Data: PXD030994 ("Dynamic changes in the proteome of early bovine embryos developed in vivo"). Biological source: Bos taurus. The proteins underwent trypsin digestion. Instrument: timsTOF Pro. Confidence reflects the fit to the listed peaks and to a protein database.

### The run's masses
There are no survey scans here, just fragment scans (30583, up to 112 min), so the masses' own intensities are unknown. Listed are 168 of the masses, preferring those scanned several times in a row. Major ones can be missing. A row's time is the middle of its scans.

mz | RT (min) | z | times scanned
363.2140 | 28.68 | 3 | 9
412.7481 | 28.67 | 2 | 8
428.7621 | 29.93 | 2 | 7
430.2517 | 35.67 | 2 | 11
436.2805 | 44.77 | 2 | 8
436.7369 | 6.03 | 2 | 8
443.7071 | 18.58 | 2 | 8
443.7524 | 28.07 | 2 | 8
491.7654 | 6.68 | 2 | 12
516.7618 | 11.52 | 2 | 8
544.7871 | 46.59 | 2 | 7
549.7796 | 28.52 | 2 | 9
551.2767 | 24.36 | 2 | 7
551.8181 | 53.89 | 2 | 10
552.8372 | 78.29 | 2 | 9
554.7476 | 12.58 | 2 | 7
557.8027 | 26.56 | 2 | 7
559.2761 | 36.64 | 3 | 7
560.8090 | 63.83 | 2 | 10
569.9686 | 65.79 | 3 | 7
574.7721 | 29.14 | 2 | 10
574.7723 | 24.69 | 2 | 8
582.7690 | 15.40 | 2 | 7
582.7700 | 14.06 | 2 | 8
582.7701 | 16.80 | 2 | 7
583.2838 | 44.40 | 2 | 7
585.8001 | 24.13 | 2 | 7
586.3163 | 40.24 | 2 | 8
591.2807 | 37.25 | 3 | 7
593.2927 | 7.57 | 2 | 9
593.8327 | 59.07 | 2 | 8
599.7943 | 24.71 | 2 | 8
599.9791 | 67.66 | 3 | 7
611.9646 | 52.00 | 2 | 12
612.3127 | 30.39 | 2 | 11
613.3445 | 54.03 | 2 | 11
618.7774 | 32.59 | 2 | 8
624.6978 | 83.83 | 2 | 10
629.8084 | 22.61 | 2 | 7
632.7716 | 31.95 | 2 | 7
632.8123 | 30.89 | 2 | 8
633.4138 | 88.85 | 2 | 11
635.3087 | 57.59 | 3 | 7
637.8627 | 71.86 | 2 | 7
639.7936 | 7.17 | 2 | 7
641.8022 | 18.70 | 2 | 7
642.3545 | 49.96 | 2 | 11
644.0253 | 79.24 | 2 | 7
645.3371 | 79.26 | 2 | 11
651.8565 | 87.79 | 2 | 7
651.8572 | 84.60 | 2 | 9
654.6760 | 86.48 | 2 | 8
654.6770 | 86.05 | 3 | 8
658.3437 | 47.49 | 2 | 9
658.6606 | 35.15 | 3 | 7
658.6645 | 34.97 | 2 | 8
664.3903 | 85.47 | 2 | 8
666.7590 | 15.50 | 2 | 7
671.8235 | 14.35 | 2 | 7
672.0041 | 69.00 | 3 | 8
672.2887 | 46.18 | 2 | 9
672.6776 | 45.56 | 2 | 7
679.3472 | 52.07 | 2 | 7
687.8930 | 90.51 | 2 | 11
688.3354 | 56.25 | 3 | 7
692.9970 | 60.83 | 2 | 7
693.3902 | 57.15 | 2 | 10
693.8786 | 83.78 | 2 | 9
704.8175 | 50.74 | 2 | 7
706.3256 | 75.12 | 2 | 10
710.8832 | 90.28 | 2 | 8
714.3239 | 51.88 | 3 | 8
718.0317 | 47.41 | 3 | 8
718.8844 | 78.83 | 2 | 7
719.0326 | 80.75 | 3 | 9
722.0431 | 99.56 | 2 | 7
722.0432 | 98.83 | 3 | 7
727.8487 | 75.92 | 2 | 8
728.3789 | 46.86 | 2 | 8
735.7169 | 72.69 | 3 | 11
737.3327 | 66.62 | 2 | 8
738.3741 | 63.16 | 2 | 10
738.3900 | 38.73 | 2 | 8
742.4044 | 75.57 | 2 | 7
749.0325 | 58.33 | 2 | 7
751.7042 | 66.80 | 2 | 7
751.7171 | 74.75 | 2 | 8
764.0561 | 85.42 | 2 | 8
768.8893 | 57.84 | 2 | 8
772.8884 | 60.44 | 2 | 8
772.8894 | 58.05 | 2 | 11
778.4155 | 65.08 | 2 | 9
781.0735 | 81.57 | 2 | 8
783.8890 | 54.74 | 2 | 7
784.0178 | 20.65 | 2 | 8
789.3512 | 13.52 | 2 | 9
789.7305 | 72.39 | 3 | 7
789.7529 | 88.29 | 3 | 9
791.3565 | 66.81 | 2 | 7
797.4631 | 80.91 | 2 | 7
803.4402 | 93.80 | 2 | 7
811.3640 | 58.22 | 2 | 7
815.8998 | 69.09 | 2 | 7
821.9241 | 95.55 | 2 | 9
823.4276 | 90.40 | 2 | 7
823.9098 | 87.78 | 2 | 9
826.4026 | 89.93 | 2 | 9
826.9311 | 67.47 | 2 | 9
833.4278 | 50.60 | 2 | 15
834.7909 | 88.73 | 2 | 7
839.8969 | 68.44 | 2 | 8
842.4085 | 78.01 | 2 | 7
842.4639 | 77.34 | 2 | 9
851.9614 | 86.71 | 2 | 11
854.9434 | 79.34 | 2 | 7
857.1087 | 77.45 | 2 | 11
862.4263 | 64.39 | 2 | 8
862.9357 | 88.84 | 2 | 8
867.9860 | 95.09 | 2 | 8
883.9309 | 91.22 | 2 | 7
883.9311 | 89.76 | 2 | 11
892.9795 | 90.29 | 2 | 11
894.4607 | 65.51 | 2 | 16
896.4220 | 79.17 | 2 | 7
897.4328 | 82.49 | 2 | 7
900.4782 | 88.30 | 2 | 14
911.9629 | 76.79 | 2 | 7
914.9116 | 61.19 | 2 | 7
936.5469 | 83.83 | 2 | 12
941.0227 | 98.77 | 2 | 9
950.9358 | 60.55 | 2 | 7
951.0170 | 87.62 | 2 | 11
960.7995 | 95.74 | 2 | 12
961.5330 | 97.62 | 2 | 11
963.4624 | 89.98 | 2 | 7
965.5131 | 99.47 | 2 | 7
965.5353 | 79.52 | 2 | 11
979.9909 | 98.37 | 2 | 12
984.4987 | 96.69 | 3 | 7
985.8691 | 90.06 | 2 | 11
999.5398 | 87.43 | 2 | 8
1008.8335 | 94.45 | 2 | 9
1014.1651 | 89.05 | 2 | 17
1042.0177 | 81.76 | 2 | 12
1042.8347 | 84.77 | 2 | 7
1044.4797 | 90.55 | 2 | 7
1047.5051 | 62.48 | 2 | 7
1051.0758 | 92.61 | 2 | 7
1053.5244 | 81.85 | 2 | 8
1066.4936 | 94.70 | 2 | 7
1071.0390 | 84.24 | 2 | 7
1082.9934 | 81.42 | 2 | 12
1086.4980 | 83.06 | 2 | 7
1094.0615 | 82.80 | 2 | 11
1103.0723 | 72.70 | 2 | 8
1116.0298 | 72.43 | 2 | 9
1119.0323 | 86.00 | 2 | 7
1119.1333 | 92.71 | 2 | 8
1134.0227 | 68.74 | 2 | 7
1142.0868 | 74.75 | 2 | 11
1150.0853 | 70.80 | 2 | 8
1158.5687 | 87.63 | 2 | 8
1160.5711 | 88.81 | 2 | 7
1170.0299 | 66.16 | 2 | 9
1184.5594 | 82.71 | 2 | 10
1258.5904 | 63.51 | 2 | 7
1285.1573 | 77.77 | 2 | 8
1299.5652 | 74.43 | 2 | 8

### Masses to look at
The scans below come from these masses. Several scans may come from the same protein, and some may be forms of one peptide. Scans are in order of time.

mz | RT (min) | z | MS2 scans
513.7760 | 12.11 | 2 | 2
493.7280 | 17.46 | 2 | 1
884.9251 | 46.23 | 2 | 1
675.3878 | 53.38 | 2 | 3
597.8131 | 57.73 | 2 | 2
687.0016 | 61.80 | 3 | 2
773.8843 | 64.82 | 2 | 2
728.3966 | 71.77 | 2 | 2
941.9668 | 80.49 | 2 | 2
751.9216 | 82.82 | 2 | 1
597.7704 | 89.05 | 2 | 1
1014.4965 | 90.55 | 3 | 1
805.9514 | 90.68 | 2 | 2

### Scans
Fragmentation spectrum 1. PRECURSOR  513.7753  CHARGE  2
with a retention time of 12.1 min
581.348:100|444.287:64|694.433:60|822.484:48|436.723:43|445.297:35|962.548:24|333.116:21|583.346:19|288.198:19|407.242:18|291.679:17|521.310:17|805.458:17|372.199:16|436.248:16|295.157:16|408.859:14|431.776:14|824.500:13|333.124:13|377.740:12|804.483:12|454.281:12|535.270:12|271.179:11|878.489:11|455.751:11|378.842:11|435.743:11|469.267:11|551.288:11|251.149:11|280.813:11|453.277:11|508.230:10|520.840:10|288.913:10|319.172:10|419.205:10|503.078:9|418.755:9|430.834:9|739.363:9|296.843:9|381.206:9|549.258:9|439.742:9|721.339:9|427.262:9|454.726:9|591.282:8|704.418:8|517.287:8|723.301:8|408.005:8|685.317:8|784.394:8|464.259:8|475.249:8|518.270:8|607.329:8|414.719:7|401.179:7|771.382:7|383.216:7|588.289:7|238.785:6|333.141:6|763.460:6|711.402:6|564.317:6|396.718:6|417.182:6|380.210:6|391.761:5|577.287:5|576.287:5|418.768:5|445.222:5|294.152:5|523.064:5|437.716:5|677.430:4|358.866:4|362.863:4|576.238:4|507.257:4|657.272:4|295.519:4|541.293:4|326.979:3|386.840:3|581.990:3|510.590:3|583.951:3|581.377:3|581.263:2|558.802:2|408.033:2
Best candidate: GM(+15.99)QLHGVLR
Match confidence: 0.99
Protein: Extended synaptotagmin-1 (ESYT1, A0JN43)
Labelled peaks:
ion	m/z
y(2)	288.198
y(4)	444.287
y(5)	581.348
y(6)	694.433
y(7)	822.484
b(3)	333.124
b(7)	739.363
y(2)-NH3	271.179
y(4)-NH3	427.262
y(5)-NH3	564.317
y(7)-NH3	805.458
b(6)-CH4SO	576.287
b(7)-H2O	721.339
int(HGV)	294.152

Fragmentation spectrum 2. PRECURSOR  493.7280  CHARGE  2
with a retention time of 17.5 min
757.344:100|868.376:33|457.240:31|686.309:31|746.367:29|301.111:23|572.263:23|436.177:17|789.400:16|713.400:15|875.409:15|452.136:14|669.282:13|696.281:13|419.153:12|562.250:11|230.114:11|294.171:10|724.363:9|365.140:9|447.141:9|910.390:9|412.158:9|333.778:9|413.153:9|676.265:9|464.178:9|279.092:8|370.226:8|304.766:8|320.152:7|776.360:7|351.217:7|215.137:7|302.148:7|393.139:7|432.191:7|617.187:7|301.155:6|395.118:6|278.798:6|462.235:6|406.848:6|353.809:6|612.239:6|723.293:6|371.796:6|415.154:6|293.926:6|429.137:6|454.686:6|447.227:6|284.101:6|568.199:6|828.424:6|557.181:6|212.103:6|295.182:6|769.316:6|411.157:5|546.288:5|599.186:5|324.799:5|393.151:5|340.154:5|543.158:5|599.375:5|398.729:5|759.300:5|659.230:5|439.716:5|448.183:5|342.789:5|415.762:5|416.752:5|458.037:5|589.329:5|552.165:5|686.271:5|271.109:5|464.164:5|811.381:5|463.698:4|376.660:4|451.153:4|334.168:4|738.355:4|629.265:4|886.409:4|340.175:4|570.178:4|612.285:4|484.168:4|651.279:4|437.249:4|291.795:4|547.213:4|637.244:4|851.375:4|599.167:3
Best candidate: TQANDYFK
Match confidence: 0.98
Protein: Serine/threonine-protein phosphatase (PPP5C, F1N719)
Labelled peaks:
ion	m/z
y(3)	457.240
y(4)	572.263
y(5)	686.309
y(6)	757.344
b(2)	230.114
b(3)	301.155
y(5)-NH3	669.282
y(7)-NH3	868.376
b(2)-H2O	212.103
b(6)-NH3	676.265
int(AND)	301.111
int(NDY)	393.139

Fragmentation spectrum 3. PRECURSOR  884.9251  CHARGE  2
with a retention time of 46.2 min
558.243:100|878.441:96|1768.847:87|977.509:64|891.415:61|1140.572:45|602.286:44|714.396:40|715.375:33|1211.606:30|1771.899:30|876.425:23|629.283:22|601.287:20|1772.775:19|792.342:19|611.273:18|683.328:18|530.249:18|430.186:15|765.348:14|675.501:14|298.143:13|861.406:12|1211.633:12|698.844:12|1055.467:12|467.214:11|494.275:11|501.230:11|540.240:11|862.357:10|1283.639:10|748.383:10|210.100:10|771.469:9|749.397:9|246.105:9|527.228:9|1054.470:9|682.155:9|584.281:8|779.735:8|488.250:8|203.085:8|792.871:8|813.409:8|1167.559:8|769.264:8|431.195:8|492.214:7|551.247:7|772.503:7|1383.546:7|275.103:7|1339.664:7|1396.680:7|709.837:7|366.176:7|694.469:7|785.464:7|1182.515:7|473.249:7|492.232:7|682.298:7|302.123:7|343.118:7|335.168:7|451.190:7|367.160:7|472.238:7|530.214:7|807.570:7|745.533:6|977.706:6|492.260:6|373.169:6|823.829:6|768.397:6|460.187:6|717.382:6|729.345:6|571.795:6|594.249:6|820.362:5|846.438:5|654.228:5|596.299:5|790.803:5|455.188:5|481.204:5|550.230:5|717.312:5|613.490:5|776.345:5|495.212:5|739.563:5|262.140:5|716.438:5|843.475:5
Best candidate: SGEVGGAAYVYINQQGR
Match confidence: 0.99
Protein: Integrin alpha-6 (ITGA6, E1BFQ6)
Labelled peaks:
ion	m/z
y(4)	488.250
y(5)	602.286
y(6)	715.375
y(7)	878.441
y(8)	977.509
y(9)	1140.572
y(10)	1211.606
y(12)	1339.664
y(13)	1396.680
y(13) 2+	698.844
y(14) 2+	748.383
b(4)	373.169
b(5)	430.186
b(7)	558.243
b(8)	629.283
b(9)	792.342
b(10)	891.415
b(11)	1054.470
b(12)	1167.559
y(7)-NH3	861.406
b(7)-H2O	540.240
b(8)-H2O	611.273
a(3)	246.105
a(7)	530.249
a(8)	601.287
parent-NH3 2+	876.425
parent	1768.847

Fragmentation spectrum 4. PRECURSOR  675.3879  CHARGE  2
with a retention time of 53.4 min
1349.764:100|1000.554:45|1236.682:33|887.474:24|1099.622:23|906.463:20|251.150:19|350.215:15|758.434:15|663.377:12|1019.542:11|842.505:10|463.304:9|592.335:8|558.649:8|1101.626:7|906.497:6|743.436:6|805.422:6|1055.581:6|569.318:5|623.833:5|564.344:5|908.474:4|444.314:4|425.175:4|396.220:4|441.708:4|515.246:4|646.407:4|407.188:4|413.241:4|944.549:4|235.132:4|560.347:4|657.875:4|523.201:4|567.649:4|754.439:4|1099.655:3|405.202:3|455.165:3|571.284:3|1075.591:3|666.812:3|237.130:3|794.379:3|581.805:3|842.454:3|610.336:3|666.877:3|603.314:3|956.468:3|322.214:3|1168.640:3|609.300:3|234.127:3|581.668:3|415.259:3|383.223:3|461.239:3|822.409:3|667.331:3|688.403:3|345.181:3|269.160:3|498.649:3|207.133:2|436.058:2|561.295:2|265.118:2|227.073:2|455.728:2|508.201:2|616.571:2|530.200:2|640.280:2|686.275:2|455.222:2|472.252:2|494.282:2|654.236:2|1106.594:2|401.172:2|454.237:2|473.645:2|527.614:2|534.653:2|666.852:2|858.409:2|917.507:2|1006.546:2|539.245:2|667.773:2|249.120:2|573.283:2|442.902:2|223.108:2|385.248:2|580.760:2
Best candidate: LHVLEAQDLIAK
Match confidence: 0.99
Protein: Extended synaptotagmin-1 (ESYT1, A0JN43)
Labelled peaks:
ion	m/z
y(4)	444.314
y(7)	758.434
y(8)	887.474
y(9)	1000.554
y(10)	1099.622
y(11)	1236.682
b(2)	251.150
b(3)	350.215
b(4)	463.304
b(5)	592.335
b(6)	663.377
b(7) 2+	396.220
b(8)	906.463
b(9)	1019.542
y(11)-NH3 2+	610.336
a(5)	564.344
parent-NH3 2+	666.877
parent	1349.764
int(HV)	237.130

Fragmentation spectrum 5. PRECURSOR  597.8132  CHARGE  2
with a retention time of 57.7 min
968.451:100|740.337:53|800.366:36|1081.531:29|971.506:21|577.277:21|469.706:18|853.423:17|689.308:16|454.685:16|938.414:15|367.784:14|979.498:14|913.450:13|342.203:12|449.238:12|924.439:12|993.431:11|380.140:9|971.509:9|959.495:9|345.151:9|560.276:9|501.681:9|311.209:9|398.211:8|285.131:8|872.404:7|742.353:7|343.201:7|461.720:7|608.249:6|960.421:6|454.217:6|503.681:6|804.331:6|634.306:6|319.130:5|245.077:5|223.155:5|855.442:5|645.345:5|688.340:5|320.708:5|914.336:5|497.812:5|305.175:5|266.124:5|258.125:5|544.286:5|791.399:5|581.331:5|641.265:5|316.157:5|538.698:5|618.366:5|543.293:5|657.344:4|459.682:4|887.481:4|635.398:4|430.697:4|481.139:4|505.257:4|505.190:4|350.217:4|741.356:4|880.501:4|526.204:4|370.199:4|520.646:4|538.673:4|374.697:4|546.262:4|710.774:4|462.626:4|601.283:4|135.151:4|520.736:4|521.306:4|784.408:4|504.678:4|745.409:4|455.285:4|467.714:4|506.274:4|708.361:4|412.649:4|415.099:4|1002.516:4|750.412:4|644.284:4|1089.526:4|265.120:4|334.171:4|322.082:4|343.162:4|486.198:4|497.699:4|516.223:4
Best candidate: LLDLYESVDK
Match confidence: 0.99
Protein: Superkiller complex protein 3 (SKIC3, A0A3Q1M8Y4)
Labelled peaks:
ion	m/z
y(5)	577.277
y(6)	740.337
y(7)	853.423
y(8)	968.451
y(9)	1081.531
b(3)	342.203
b(4)	455.285
int(YES)	380.140

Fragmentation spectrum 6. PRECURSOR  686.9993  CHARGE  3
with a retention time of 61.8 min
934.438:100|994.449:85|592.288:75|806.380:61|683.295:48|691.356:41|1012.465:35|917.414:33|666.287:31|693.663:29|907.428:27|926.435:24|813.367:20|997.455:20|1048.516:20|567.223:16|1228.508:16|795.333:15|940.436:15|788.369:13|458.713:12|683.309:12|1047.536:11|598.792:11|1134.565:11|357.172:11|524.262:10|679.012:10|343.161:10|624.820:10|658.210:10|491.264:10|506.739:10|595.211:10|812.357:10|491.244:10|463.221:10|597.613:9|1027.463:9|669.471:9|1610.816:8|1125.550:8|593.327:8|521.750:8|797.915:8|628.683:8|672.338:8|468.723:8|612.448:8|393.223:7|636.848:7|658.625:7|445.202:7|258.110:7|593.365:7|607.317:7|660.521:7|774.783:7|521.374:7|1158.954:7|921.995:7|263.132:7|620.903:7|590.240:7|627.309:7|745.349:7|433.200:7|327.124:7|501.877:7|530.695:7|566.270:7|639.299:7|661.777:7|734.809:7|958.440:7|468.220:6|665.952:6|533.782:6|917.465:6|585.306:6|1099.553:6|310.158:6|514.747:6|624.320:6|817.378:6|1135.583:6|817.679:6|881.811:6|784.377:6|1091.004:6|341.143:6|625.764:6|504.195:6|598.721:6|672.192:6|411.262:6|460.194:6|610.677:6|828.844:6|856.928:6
Best candidate: EPNPM(+15.99)VQLSIQDVTQESK
Match confidence: 0.99
Protein: Extended synaptotagmin-1 (ESYT1, A0JN43)
Labelled peaks:
ion	m/z
y(4)	491.244
y(5)	592.288
y(6)	691.356
y(7)	806.380
y(8)	934.438
y(9)	1047.536
y(9) 2+	524.262
y(10)	1134.565
y(11) 2+	624.320
b(3)	341.143
b(7)	812.357
b(9)	1012.465
b(10)	1125.550
y(7)-H2O	788.369
y(8)-NH3	917.414
y(8)-H2O 2+	458.713
b(5)-H2O	567.223
b(6)-H2O	666.287
b(7)-NH3	795.333
b(8)-H2O	907.428
b(9)-H2O	994.449
int(QDV)	343.161
int(IQD)	357.172
int(PNPM(+15.99)VQ)	683.309

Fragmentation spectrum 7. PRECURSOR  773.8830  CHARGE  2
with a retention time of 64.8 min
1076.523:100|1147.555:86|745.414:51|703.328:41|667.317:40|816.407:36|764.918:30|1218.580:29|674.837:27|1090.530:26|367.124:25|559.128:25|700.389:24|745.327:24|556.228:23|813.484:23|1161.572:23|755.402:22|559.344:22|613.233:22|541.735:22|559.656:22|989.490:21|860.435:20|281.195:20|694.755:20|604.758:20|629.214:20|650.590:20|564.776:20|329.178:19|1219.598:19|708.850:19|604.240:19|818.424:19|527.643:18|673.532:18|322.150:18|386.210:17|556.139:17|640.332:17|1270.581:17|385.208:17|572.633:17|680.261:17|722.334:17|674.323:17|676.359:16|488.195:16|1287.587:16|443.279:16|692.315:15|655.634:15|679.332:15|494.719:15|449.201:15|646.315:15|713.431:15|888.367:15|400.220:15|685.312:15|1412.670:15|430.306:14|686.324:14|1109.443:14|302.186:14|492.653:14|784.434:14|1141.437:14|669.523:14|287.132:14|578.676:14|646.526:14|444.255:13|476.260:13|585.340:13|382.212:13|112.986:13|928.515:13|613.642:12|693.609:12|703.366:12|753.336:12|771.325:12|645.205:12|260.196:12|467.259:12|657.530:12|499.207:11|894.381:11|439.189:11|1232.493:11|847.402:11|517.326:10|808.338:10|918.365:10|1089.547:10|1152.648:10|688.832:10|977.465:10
Best candidate: LSQAASEDWEAVLK
Match confidence: 0.99
Protein: Doublecortin domain containing 2B (DCDC2B, G3MX78)
Labelled peaks:
ion	m/z
y(2)	260.196
y(4)	430.306
y(5)	559.344
y(6)	745.414
y(7)	860.435
y(8)	989.490
y(9)	1076.523
y(10)	1147.555
y(11)	1218.580
b(3)	329.178
b(4)	400.220
b(12)	1287.587
y(13)-NH3 2+	708.850
b(4)-H2O	382.212
b(12)-NH3	1270.581
int(SQA)	287.132

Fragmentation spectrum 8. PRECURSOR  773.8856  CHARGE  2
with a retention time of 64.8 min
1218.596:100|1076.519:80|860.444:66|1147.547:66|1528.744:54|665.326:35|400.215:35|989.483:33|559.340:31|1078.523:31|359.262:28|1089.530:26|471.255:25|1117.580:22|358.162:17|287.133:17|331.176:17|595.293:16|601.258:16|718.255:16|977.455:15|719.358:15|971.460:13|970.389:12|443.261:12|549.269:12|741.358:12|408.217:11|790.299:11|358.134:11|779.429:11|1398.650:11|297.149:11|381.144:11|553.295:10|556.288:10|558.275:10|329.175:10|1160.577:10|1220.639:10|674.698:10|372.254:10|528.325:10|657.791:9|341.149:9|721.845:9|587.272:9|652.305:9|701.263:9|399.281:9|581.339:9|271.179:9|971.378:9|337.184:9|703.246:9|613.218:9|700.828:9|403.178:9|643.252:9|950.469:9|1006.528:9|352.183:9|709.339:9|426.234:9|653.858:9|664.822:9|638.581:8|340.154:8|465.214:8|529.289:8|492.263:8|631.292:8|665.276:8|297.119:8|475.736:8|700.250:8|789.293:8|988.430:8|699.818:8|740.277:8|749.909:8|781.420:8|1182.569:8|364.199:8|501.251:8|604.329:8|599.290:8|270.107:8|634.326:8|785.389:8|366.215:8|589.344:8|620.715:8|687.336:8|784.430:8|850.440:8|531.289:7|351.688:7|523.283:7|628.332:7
Same precursor as scan 7 and at about the same time. The peaks in common include scan 7's b(3), b(4), y(5), y(7), y(8), y(9), y(10) and y(11).
Best candidate: LSQAASEDWEAVLK
Match confidence: 0.99
Protein: Doublecortin domain containing 2B (DCDC2B, G3MX78)
Labelled peaks:
ion	m/z
y(3)	359.262
y(5)	559.340
y(7)	860.444
y(8)	989.483
y(9)	1076.519
y(10)	1147.547
y(11)	1218.596
b(3)	329.175
b(4)	400.215
b(5)	471.255
b(7)	687.336
b(9)	988.430
y(12)-H2O 2+	664.822
a(5)	443.261
int(SQA)	287.133

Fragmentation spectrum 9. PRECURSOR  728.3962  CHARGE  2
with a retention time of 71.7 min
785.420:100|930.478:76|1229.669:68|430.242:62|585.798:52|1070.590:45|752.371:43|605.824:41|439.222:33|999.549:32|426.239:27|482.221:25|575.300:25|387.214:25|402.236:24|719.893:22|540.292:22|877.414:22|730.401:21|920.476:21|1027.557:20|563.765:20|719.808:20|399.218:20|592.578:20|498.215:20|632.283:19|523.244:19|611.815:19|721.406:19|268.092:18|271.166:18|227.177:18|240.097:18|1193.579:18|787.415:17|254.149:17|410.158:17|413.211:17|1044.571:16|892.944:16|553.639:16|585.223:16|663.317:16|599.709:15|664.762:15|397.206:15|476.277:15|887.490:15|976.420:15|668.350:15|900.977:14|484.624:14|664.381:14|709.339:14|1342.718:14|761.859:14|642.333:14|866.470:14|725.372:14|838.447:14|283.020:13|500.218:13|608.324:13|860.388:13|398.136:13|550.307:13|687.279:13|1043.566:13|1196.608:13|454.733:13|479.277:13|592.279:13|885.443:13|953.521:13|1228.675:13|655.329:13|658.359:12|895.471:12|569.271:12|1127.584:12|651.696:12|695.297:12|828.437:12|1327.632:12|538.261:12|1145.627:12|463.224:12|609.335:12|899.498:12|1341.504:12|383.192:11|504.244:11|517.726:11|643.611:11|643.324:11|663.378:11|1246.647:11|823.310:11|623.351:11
Best candidate: NLGTATLNIQWPK
Match confidence: 0.90
Protein: Integrin alpha-6 (ITGA6, E1BFQ6)
Labelled peaks:
ion	m/z
y(3)	430.242
y(8)	999.549
y(9)	1070.590
y(11)	1228.675
b(8)	785.420
y(3)-NH3	413.211
y(4)-H2O	540.292
y(11)-H2O 2+	605.824
b(5)-H2O	439.222
parent-NH3 2+	719.893

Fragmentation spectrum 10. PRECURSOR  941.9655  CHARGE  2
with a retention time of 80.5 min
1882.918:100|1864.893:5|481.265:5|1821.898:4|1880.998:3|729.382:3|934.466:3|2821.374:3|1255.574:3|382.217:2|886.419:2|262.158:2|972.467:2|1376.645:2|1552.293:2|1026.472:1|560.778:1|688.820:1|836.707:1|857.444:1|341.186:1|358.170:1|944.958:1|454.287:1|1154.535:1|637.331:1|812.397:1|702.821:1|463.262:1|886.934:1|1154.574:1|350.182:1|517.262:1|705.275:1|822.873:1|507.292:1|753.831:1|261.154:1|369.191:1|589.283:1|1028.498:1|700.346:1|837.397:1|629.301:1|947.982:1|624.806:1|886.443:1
Best candidate: LPNGVFTQDFQEFVNK
Match confidence: 0.90
Protein: Dual specificity mitogen-activated protein kinase kinase 2 (MAP2K2, Q17QH2)
Labelled peaks:
ion	m/z
y(2)	261.154
y(4)	507.292
y(8)	1026.472
y(9)	1154.535
y(10)	1255.574
b(5)	481.265
b(7)	729.382
b(8)	857.444
b(9)	972.467
b(12)	1376.645
b(5)-H2O	463.262
parent	1882.918

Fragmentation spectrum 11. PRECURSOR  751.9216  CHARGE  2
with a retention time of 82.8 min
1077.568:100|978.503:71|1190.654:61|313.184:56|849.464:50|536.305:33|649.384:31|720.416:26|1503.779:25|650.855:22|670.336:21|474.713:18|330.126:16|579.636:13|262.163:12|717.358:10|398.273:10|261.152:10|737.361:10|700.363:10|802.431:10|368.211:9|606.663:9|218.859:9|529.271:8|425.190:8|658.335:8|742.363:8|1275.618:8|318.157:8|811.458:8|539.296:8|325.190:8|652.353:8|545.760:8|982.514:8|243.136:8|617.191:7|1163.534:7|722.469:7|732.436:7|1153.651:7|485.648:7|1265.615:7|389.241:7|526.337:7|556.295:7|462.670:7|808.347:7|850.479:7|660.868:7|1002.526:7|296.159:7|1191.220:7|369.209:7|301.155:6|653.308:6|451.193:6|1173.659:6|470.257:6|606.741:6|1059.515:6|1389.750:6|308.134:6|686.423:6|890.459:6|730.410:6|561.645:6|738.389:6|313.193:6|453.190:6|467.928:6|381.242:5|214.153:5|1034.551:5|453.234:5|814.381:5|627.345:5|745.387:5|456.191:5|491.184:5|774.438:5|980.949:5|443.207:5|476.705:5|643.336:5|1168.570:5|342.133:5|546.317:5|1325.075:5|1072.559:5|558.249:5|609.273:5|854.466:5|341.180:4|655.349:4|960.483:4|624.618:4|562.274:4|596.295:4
Best candidate: IAQIVEEALFLEK
Match confidence: 0.99
Protein: Doublecortin domain containing 2B (DCDC2B, G3MX78)
Labelled peaks:
ion	m/z
y(3)	389.241
y(4)	536.305
y(5)	649.384
y(6)	720.416
y(7)	849.464
y(8)	978.503
y(9)	1077.568
y(9) 2+	539.296
y(10)	1190.654
y(12)	1389.750
b(3)	313.184
b(8)	854.466
y(8)-H2O	960.483
y(11)-H2O 2+	650.855
b(3)-NH3	296.159
int(EEA)	330.126
int(EEAL)	443.207
int(QIVE)	470.257

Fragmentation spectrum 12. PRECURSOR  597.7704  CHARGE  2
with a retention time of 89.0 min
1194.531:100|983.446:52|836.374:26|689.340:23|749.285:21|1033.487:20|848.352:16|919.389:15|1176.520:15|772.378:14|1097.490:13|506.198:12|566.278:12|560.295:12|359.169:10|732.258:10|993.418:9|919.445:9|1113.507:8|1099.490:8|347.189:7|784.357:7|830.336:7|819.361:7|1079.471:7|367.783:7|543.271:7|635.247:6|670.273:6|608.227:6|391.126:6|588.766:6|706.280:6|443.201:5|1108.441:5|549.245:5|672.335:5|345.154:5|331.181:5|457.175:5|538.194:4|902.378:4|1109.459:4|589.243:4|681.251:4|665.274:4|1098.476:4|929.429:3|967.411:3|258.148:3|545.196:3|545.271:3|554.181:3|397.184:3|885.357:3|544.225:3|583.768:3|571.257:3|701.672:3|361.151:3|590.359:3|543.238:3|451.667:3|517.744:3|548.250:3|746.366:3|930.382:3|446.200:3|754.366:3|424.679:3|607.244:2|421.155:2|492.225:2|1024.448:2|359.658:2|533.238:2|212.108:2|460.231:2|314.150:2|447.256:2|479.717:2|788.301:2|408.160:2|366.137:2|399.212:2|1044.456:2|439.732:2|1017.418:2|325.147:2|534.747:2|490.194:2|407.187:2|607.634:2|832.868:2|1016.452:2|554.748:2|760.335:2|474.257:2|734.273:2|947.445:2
Best candidate: PNFM(+15.99)ENVAEK
Match confidence: 0.99
Protein: Clusterin (CLU, P17697)
Labelled peaks:
ion	m/z
y(3)	347.189
y(5)	560.295
y(6)	689.340
y(7)	836.374
y(8)	983.446
y(8) 2+	492.225
y(9)	1097.490
y(9) 2+	549.245
b(3)	359.169
b(4)	506.198
b(5)	635.247
b(6)	749.285
b(7)	848.352
b(8)	919.389
y(5)-NH3	543.271
y(7)-CH4SO	772.378
y(8)-CH4SO	919.445
y(9)-CH4SO	1033.487
y(9)-H2O	1079.471
b(6)-NH3	732.258
b(7)-CH4SO	784.357
b(7)-H2O	830.336
parent-H2O 2+	588.766
parent	1194.531
int(M(+15.99)EN)	391.126
int(M(+15.99)ENV)	490.194
int(NFM(+15.99)E)	538.194

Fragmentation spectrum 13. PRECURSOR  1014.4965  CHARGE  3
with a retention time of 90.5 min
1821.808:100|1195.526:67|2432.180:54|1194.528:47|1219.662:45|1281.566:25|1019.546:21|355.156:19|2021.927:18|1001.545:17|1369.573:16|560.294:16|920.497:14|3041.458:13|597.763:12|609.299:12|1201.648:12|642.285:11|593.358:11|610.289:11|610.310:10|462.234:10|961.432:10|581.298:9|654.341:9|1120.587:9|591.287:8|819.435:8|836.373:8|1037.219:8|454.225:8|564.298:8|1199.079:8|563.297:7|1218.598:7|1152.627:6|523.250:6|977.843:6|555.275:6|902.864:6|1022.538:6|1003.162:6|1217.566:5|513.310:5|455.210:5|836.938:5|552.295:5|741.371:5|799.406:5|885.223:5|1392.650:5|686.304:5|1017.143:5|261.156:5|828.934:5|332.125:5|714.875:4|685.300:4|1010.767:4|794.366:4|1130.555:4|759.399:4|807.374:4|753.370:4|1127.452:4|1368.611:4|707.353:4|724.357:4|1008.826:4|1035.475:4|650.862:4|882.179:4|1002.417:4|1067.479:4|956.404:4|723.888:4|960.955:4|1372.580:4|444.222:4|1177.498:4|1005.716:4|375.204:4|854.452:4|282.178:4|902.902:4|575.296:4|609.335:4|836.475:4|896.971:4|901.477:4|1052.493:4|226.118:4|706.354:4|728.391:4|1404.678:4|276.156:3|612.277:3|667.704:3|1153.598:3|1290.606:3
Best candidate: LFNSFPITVTVPQEVSSPNFM(+15.99)ENVAEK via the M+1 peak
Match confidence: 0.90
Protein: Clusterin (CLU, P17697)
Labelled peaks:
ion	m/z
y(2)	276.156
y(5)	560.294
y(7)	836.373
y(10)	1194.528
y(10) 2+	597.763
y(11)	1281.566
y(12)	1368.611
y(16)	1821.808
y(17) 2+	960.955
y(18)	2021.927
y(22)	2432.180
b(2)	261.156
b(3)	375.204
b(4)	462.234
b(5)	609.299
b(6)	706.354
b(7)	819.435
b(8)	920.497
b(9)	1019.546
b(10)	1120.587
b(11)	1219.662
y(10)-NH3	1177.498
y(11)-CH4SO	1217.566
y(16)-NH3 2+	902.902
y(19)-NH3 2+	1052.493
b(4)-H2O	444.222
b(5)-H2O	591.287
b(9)-H2O	1001.545
b(11)-H2O	1201.648
int(PQ)	226.118
int(PQE)	355.156
int(VPQE)	454.225
b(6) iso1	707.353
y(10) iso1	1195.526

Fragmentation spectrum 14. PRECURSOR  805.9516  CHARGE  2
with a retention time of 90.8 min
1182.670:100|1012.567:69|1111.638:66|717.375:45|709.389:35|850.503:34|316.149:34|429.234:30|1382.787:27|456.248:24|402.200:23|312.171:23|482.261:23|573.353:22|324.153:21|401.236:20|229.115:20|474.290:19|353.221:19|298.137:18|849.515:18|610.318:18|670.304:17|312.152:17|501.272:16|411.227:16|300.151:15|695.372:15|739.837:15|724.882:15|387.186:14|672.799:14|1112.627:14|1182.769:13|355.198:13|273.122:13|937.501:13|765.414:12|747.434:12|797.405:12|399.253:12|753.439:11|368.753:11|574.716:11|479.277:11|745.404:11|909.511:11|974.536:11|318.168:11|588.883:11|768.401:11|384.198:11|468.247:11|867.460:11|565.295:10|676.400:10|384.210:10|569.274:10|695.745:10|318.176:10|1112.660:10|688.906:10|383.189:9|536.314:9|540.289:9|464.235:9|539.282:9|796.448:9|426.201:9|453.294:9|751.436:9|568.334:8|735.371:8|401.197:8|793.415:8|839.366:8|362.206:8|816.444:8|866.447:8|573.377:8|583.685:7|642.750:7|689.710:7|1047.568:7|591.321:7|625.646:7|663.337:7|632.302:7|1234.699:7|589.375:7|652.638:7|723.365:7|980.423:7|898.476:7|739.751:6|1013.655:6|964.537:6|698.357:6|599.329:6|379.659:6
Best candidate: VESIAVYYLVLDVK
Match confidence: 0.99
Protein: Histidine-rich glycoprotein (BTHRG, Q9BGU1)
Labelled peaks:
ion	m/z
y(4)	474.290
y(5)	573.353
y(7)	849.515
y(8)	1012.567
y(9)	1111.638
y(10)	1182.670
y(12)	1382.787
b(2)	229.115
b(3)	316.149
b(4)	429.234
b(6)	599.329
b(3)-H2O	298.137
b(4)-H2O	411.227
b(5)-H2O	482.261
a(4)	401.236
int(VYY)	426.201
int(VYYL)	539.282

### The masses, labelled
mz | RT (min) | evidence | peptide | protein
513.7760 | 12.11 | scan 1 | GM(+15.99)QLHGVLR | ESYT1
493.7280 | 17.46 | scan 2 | TQANDYFK | PPP5C
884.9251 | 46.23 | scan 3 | SGEVGGAAYVYINQQGR | ITGA6
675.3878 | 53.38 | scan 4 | LHVLEAQDLIAK | ESYT1
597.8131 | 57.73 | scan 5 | LLDLYESVDK | SKIC3
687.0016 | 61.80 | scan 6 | EPNPM(+15.99)VQLSIQDVTQESK | ESYT1
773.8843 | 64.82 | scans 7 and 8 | LSQAASEDWEAVLK | DCDC2B
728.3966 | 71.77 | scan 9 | NLGTATLNIQWPK | ITGA6
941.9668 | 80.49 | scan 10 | LPNGVFTQDFQEFVNK | MAP2K2
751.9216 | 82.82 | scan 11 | IAQIVEEALFLEK | DCDC2B
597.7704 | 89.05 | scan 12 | PNFM(+15.99)ENVAEK | CLU
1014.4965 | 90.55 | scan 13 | LFNSFPITVTVPQEVSSPNFM(+15.99)ENVAEK via the M+1 peak | CLU
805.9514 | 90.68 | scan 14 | VESIAVYYLVLDVK | BTHRG

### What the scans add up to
- Scans 1, 4 and 6: 3 peptides of Extended synaptotagmin-1 (ESYT1, A0JN43). These scans cover residues 240-248, 502-519 and 654-665 of its 1106 residues.
- Scans 3 and 9: 2 peptides of Integrin alpha-6 (ITGA6, E1BFQ6). These scans cover residues 383-399 and 884-896 of its 1130 residues.
- Scans 7, 8 and 11: 2 peptides of Doublecortin domain containing 2B (DCDC2B, G3MX78). These scans cover residues 147-160 and 319-331 of its 341 residues.
- Scans 12 and 13: 2 peptides of Clusterin (CLU, P17697). These scans cover residues 401-427 of its 439 residues.